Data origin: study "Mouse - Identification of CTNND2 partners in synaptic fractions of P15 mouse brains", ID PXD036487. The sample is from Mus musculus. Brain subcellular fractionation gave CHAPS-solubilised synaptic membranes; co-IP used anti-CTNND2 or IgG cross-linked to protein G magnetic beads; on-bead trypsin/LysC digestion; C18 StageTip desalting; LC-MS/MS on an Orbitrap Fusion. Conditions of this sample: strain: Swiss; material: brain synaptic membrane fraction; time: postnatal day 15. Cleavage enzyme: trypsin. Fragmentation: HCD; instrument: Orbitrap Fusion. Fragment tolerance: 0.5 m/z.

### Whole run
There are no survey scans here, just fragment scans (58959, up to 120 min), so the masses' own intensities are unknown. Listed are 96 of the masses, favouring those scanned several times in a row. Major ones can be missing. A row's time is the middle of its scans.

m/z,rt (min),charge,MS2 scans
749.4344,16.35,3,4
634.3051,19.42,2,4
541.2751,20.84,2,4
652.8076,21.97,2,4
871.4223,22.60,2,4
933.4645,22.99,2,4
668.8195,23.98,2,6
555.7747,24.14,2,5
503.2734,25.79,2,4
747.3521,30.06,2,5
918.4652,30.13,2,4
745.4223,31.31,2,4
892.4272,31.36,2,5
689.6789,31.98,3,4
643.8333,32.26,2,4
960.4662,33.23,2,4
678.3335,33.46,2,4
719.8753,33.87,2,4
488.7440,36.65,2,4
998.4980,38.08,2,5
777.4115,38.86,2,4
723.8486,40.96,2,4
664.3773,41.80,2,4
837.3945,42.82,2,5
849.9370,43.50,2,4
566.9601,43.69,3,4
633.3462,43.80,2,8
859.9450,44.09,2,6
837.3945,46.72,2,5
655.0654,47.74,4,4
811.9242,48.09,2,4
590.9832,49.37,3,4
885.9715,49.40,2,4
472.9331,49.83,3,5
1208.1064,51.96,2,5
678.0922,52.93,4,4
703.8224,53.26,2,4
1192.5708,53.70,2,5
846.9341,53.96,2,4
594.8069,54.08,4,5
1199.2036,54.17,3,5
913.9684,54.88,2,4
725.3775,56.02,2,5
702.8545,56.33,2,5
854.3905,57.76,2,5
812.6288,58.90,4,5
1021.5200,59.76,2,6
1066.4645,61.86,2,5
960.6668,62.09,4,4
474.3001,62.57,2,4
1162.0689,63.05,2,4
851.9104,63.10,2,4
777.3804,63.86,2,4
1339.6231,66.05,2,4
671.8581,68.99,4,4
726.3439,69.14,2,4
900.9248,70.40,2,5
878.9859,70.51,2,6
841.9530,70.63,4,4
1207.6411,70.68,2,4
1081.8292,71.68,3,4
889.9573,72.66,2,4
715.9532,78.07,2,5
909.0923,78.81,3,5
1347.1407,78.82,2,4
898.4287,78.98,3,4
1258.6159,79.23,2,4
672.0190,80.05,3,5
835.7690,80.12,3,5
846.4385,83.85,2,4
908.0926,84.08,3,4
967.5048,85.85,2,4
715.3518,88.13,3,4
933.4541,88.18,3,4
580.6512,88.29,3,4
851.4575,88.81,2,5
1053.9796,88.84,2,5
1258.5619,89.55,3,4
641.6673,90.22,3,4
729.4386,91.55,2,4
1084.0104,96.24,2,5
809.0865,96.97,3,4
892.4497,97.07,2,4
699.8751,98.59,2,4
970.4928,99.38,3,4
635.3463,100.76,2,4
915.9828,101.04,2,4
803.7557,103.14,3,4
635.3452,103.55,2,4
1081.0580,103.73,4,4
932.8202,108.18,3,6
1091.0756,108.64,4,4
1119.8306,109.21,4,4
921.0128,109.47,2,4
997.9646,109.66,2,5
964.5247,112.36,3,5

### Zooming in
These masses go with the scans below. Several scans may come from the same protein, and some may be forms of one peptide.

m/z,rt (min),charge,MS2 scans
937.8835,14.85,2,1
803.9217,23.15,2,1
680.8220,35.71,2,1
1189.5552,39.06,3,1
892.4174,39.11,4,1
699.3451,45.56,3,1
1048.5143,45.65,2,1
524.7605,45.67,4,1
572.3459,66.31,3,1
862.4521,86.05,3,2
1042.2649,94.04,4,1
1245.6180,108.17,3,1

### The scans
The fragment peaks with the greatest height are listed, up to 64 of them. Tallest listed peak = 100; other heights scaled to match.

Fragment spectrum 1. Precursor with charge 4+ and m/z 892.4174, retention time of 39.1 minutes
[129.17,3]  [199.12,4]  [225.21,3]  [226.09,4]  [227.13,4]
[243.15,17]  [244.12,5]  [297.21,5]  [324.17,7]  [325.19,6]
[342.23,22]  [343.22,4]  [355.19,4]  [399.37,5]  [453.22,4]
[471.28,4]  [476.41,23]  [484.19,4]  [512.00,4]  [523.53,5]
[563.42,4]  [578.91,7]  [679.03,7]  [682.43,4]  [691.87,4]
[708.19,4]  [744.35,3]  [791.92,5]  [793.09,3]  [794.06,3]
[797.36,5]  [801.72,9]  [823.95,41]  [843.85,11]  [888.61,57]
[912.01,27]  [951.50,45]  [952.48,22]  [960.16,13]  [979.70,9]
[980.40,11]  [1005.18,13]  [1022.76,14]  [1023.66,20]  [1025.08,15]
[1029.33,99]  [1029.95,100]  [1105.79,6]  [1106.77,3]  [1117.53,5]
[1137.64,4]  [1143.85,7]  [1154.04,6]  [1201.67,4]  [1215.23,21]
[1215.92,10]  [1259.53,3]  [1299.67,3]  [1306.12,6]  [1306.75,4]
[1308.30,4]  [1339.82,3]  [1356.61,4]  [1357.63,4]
Shortlist:
1. AEPEKSEGAAEEQPEPAPAPEQEAAAPGPAAGGEAPK via the M+1 peak (35%)
2. AEPEKSEGAAEEQ[+0.9840]PEPAPAPEQEAAAPGPAAGGEAPK (10%)
3. AEPEKSEGAAEEQPEPAPAPEQ[+0.9840]EAAAPGPAAGGEAPK (10%)
Ion assignments (top candidate): {"129.17": "y1-18", "226.09": "y2-18", "227.13": "y2-17", "297.21": "y3-18", "476.41": "y11^2", "484.19": "y5-17", "512.00": "y12^2", "679.03": "b13^2", "682.43": "y8-18", "791.92": "b15^2", "797.36": "y9", "823.95": "y18^2", "951.50": "y11", "960.16": "b19^2", "1022.76": "y12", "1105.79": "y24^2", "1201.67": "b23^2", "1308.30": "b26^2"}

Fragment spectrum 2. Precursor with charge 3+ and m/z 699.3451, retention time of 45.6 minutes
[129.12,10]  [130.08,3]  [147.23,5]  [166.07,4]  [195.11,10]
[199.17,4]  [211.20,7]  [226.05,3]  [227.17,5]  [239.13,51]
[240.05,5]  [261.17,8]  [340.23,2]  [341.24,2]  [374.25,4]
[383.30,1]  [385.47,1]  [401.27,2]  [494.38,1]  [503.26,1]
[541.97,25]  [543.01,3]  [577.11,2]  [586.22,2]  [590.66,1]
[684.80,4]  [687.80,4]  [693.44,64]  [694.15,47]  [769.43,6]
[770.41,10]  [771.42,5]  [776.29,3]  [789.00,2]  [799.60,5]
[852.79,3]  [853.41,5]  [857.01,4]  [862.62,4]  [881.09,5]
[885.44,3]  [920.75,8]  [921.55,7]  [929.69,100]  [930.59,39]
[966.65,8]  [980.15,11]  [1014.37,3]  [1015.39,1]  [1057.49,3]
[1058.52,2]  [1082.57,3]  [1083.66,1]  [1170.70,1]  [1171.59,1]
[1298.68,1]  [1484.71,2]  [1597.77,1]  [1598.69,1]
Shortlist:
1. HTPYGNQTDYRIFELNK (99%)
Ion assignments: {"129.12": "y1-18", "147.23": "y1", "211.20": "a2", "239.13": "b2", "261.17": "y2", "374.25": "y3", "503.26": "y4", "541.97": "y8^2", "693.44": "parent-18^3", "694.15": "parent-17^3", "770.41": "a7", "799.60": "y13^2", "881.09": "y14^2", "929.69": "y15^2", "966.65": "b16-18^2", "980.15": "y16^2", "1014.37": "b9", "1015.39": "b9 isotope", "1082.57": "y8", "1083.66": "y8 isotope", "1298.68": "y10", "1597.77": "y13"}

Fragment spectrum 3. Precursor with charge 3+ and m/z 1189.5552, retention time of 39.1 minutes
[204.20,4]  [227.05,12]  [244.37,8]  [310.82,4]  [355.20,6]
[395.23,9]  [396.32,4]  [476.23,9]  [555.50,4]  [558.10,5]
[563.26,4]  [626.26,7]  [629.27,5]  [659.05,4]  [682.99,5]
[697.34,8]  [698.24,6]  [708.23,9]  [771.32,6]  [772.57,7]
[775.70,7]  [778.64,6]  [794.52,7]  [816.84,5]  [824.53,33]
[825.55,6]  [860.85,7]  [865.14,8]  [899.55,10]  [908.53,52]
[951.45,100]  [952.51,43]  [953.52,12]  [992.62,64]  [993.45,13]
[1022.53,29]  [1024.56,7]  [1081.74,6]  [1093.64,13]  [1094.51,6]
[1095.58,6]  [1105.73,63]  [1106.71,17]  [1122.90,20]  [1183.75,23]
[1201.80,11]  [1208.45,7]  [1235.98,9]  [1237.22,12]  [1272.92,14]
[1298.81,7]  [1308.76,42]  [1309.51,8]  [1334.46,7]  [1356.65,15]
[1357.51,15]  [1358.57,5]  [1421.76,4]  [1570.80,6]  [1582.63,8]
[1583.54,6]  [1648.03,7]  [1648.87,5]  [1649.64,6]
Shortlist:
1. AEPEKSEGAAEEQPEPAPAPEQEAAAPGPAAGGEAPK via the M+1 peak (55%)
2. AEPEKSEGAAEEQ[+0.9840]PEPAPAPEQEAAAPGPAAGGEAPK (30%)
Ion assignments (top candidate): {"476.23": "y11^2", "629.27": "y7", "771.32": "b7", "824.53": "y18^2", "899.55": "b9", "908.53": "y20^2", "951.45": "y11", "952.51": "y11 isotope", "992.62": "y22^2", "1022.53": "y12", "1093.64": "y13", "1094.51": "y13 isotope", "1105.73": "y24^2", "1122.90": "y35^3", "1201.80": "b23^2", "1237.22": "b24^2", "1272.92": "b25^2", "1298.81": "y27^2", "1334.46": "y28^2", "1356.65": "b13", "1357.51": "b13 isotope", "1421.76": "y16", "1582.63": "b15", "1583.54": "b15 isotope"}

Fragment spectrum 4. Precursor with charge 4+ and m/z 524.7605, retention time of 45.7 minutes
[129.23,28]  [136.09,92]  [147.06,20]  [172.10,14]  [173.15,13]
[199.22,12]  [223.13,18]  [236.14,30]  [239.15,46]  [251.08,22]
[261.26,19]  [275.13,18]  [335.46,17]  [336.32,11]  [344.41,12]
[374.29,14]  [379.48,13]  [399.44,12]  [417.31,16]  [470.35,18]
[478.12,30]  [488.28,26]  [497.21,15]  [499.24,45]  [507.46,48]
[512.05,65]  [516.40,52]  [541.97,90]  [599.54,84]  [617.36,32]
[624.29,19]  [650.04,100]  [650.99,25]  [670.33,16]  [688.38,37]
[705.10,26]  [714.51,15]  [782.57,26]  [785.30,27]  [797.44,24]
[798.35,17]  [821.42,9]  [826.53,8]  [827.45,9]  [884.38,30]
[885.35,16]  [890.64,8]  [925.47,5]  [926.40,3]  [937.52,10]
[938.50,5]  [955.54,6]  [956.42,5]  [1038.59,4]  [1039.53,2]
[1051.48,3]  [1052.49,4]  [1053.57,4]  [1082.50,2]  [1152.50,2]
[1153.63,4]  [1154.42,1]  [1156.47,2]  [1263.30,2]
Same neutral mass as scan 2, at another charge and at about the same time. Recurring here: scan 2's b2, y1, y2, y3, y8 and y8^2.
Shortlist:
1. HTPYGNQTDYRIFELNK (99%)
Ion assignments: {"129.23": "y1-18", "136.09": "imm. Y", "147.06": "y1", "239.15": "b2", "261.26": "y2", "374.29": "y3", "499.24": "b4", "507.46": "b9^2", "541.97": "y8^2", "599.54": "y9^2", "650.04": "y10^2", "670.33": "b6", "705.10": "y11-18^2", "797.44": "b13^2", "1082.50": "y8"}

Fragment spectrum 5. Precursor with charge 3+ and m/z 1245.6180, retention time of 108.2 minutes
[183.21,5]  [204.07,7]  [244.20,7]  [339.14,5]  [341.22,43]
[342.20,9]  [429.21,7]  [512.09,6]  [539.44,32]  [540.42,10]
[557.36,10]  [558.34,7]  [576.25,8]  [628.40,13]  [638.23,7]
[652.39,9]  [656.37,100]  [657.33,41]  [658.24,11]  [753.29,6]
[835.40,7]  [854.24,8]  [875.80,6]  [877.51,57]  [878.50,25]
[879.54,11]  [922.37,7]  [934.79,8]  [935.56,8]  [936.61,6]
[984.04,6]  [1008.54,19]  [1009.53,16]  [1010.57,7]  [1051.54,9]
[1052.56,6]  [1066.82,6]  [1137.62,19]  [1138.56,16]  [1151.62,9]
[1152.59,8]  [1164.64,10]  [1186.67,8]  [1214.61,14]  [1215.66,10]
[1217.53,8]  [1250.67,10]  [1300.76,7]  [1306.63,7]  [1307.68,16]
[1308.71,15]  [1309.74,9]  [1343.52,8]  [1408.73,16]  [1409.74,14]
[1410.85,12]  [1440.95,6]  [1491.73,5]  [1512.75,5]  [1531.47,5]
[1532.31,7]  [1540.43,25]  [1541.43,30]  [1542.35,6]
Shortlist:
1. KAEEVVPPAMYQFSQYVCQQTGLEMPQLPTPPK (99%)
Ion assignments: {"183.21": "b2-17", "244.20": "y2", "341.22": "y3", "539.44": "y5", "540.42": "y5 isotope", "557.36": "b5", "628.40": "a6", "652.39": "y6", "656.37": "b6", "657.33": "b6 isotope", "753.29": "b7", "877.51": "y8", "878.50": "y8 isotope", "934.79": "b16^2", "1008.54": "y9", "1052.56": "b10", "1137.62": "y10", "1138.56": "y10 isotope", "1214.61": "b21^2", "1250.67": "y11", "1307.68": "y12", "1308.71": "y12 isotope", "1408.73": "y13", "1409.74": "y13 isotope", "1491.73": "y26^2", "1540.43": "y27^2"}

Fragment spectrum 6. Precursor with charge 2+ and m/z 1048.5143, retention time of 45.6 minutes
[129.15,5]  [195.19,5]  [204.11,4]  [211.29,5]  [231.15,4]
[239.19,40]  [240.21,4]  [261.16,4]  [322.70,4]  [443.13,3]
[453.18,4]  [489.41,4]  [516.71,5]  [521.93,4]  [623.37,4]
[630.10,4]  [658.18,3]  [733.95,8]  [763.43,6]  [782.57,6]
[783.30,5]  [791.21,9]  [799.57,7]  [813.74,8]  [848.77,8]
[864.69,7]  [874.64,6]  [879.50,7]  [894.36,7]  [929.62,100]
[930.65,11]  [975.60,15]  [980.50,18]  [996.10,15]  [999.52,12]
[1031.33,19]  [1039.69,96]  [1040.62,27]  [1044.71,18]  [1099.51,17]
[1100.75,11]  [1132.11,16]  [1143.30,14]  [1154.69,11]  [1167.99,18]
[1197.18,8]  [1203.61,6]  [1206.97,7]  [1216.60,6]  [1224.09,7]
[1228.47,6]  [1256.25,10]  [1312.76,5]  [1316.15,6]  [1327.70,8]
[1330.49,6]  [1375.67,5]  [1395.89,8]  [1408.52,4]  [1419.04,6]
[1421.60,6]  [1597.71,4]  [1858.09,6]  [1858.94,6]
The same neutral mass as scan 2, at another charge and at about the same time. Shared peaks include scan 2's b2, y2, y13, y13^2 and y15^2.
Shortlist:
1. HTPYGNQTDYRIFELNK (90%)
Ion assignments: {"129.15": "y1-18", "211.29": "a2", "239.19": "b2", "261.16": "y2", "763.43": "y6", "799.57": "y13^2", "929.62": "y15^2", "975.60": "b16^2", "1039.69": "parent-18^2", "1597.71": "y13", "1858.09": "y15", "1858.94": "y15 isotope"}

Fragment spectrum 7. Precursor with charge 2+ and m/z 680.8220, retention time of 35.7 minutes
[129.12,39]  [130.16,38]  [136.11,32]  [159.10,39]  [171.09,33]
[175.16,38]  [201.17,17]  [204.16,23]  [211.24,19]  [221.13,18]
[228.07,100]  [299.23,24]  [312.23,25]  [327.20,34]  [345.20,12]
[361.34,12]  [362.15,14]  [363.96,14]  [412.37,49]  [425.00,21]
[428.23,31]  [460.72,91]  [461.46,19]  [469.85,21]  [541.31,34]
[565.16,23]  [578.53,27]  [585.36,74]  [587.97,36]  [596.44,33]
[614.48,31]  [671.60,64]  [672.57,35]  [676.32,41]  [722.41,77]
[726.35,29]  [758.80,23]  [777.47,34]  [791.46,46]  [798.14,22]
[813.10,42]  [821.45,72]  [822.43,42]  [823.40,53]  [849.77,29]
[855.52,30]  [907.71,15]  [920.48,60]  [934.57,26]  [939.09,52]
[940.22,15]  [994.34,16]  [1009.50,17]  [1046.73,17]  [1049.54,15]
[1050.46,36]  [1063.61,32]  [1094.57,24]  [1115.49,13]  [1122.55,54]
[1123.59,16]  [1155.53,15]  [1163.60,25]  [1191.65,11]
Shortlist: none found

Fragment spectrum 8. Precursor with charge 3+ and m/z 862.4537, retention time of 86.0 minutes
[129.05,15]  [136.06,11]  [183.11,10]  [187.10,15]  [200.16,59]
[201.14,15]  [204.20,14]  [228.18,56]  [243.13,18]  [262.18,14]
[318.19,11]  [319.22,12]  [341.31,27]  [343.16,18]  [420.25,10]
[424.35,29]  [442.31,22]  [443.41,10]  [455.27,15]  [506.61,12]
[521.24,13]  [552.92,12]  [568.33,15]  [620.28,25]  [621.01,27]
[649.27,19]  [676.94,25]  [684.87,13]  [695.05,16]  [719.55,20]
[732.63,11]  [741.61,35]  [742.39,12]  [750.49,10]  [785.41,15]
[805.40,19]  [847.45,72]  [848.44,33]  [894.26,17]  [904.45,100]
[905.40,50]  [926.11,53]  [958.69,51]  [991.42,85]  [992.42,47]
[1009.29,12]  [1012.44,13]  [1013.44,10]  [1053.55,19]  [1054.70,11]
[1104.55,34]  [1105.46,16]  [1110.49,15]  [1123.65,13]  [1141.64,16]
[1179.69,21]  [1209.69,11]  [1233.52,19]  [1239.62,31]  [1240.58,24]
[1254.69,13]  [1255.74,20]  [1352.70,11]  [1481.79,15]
Shortlist:
1. NILNIEKDLGELELSGPTGATTDGK (90%)
Ion assignments: {"129.05": "y1-18", "187.10": "y2-17", "200.16": "a2", "204.20": "y2", "228.18": "b2", "319.22": "y3", "341.31": "b3", "420.25": "y4", "424.35": "y9^2", "455.27": "b4", "521.24": "y5", "552.92": "y12^2", "568.33": "b5", "620.28": "b11^2", "649.27": "y7", "676.94": "b12^2", "732.63": "b13-18^2", "741.61": "b13^2", "750.49": "y8", "847.45": "y9", "848.44": "y9 isotope", "904.45": "y10", "905.40": "y10 isotope", "991.42": "y11", "992.42": "y11 isotope", "1053.55": "b9", "1054.70": "b9 isotope", "1104.55": "y12", "1105.46": "y12 isotope", "1110.49": "b10", "1179.69": "y23^2", "1233.52": "y13", "1239.62": "b11", "1240.58": "b11 isotope", "1352.70": "b12", "1481.79": "b13"}

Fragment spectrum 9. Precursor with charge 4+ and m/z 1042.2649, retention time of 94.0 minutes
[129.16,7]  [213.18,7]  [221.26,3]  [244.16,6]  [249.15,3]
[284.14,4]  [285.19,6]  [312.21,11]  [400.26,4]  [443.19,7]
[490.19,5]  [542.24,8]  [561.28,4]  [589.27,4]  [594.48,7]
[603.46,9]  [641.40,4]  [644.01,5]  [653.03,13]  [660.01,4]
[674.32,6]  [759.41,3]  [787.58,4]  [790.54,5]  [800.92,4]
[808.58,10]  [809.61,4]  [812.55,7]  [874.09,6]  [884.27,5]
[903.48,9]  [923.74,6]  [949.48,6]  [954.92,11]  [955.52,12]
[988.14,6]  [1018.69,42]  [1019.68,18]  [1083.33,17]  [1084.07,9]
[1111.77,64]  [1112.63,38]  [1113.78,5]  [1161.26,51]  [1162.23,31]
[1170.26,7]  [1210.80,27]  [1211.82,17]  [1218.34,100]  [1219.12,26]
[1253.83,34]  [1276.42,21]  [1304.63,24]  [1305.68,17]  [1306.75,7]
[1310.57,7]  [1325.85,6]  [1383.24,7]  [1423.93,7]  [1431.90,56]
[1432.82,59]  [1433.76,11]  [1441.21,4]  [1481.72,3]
Shortlist:
1. KSPASTFALSSQVPDVMVVGEPTLMGGEFGDEDERLITR (90%)
Ion assignments: {"285.19": "a3", "603.46": "b12^2", "641.40": "y5-17", "653.03": "b13^2", "787.58": "y6", "790.54": "b8", "808.58": "b16^2", "874.09": "b17^2", "903.48": "b9", "923.74": "b18^2", "954.92": "y26^3", "1018.69": "y18^2", "1083.33": "y19^2", "1111.77": "y20^2", "1161.26": "y21^2", "1210.80": "y22^2", "1276.42": "y23^2", "1304.63": "b13", "1305.68": "b13 isotope", "1325.85": "y24^2", "1383.24": "y25^2", "1431.90": "y26^2"}

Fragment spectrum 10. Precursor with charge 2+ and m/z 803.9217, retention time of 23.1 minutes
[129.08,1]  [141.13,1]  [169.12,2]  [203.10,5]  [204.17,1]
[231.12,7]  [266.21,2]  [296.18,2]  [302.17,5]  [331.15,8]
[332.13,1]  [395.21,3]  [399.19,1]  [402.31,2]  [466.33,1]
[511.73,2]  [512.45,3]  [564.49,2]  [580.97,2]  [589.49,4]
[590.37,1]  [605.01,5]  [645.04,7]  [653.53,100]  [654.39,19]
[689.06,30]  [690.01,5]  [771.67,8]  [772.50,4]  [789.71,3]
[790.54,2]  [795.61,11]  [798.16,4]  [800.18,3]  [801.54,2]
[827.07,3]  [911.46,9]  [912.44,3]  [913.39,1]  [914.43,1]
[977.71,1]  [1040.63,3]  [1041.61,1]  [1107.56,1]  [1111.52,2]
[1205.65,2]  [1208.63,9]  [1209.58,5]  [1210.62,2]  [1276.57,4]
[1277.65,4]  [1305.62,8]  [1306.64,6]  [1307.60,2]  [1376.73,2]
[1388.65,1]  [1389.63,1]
Shortlist:
1. MVAPPAEPARQQPSK (99%)
Ion assignments: {"129.08": "y1-18", "203.10": "a2", "231.12": "b2", "302.17": "b3", "331.15": "y3", "399.19": "b4", "511.73": "y9-18^2", "605.01": "y11^2", "653.53": "y12^2", "689.06": "y13^2", "795.61": "parent-17^2", "911.46": "y8", "912.44": "y8 isotope", "1040.63": "y9", "1041.61": "y9 isotope", "1208.63": "y11", "1209.58": "y11 isotope", "1276.57": "b12", "1277.65": "b12 isotope", "1305.62": "y12", "1306.64": "y12 isotope"}

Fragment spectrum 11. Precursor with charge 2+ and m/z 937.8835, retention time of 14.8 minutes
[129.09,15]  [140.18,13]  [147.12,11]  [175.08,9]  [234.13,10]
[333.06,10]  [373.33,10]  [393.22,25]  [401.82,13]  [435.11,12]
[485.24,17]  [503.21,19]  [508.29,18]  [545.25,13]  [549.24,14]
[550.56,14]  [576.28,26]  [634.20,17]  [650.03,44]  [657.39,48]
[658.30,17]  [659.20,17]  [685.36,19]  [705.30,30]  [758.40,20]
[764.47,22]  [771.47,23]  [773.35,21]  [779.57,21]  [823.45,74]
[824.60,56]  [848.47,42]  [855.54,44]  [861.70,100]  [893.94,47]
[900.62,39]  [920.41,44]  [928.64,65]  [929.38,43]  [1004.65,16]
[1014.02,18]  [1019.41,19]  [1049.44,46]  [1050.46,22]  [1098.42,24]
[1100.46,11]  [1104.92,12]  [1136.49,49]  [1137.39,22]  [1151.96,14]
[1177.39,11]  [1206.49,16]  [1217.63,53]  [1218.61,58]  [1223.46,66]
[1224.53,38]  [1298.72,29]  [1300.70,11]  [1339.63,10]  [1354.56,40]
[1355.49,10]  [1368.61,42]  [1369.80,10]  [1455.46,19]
Shortlist:
1. MSGGSTMSSGGGNTNNSNSK (99%)
Ion assignments: {"129.09": "y1-18", "147.12": "y1", "234.13": "y2", "333.06": "b4", "435.11": "y4", "503.21": "b6-18", "549.24": "y5", "634.20": "b7-18", "764.47": "y7", "928.64": "parent-18^2", "1049.44": "y11", "1050.46": "y11 isotope", "1136.49": "y12", "1137.39": "y12 isotope", "1206.49": "y13-17", "1223.46": "y13", "1224.53": "y13 isotope", "1354.56": "y14", "1355.49": "y14 isotope", "1455.46": "y15"}

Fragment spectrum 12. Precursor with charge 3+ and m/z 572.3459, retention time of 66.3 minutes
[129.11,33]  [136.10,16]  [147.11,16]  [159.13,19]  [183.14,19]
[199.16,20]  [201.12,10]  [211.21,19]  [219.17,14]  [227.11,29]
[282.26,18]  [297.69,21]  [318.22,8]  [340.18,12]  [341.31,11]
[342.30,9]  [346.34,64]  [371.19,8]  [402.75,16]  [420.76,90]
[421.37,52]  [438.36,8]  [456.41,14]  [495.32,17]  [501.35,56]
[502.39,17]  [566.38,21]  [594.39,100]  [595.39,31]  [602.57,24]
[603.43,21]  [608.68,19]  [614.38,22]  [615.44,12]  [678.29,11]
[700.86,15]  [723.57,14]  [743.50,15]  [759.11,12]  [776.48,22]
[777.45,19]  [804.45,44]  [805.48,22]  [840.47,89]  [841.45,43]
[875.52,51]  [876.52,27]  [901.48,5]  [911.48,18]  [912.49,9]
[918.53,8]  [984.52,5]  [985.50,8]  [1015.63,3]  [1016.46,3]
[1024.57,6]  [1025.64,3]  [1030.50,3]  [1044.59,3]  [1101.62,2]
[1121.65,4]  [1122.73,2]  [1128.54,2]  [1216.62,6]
Shortlist:
1. RPAIGVPLAPEIPGSLK (99%)
Ion assignments: {"129.11": "a1 or y1-18", "147.11": "y1", "297.69": "b6^2", "346.34": "b7^2", "402.75": "b8^2", "420.76": "y8^2", "456.41": "y9^2", "495.32": "b5", "501.35": "y5", "502.39": "y5 isotope", "594.39": "b6", "595.39": "b6 isotope", "614.38": "y6", "743.50": "y7", "804.45": "b8", "805.48": "b8 isotope", "840.47": "y8", "841.45": "y8 isotope", "875.52": "b9", "876.52": "b9 isotope", "911.48": "y9", "912.49": "y9 isotope", "1024.57": "y10", "1025.64": "y10 isotope", "1101.62": "b11", "1121.65": "y11", "1122.73": "y11 isotope"}

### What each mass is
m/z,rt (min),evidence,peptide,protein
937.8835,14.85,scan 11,MSGGSTMSSGGGNTNNSNSK,Ldb1
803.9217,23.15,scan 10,MVAPPAEPARQQPSK,Ldb1
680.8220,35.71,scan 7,unknown,-
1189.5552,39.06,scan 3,AEPEKSEGAAEEQPEPAPAPEQEAAAPGPAAGGEAPK via the M+1 peak (uncertain),Basp1
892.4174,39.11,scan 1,AEPEKSEGAAEEQPEPAPAPEQEAAAPGPAAGGEAPK via the M+1 peak (only a guess),"Basp1, if the peptide is right"
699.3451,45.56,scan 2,HTPYGNQTDYRIFELNK,Ldb1
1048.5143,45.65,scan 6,HTPYGNQTDYRIFELNK,Ldb1
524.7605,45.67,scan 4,HTPYGNQTDYRIFELNK,Ldb1
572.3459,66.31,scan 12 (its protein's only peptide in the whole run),RPAIGVPLAPEIPGSLK,RIKEN cDNA 4933427D14 gene (A0A0N4SUT6) (rests on one peptide)
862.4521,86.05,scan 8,NILNIEKDLGELELSGPTGATTDGK,Tma16
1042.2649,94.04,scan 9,KSPASTFALSSQVPDVMVVGEPTLMGGEFGDEDERLITR,Ldb1
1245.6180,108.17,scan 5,KAEEVVPPAMYQFSQYVCQQTGLEMPQLPTPPK,Micos13

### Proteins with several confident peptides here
- Scans 2, 4, 6, 9, 10 and 11: 4 peptides of LIM domain-binding protein 1 (Ldb1, P70662). These scans cover residues 60-76, 281-295, 301-320 and 322-360 of its 411 residues.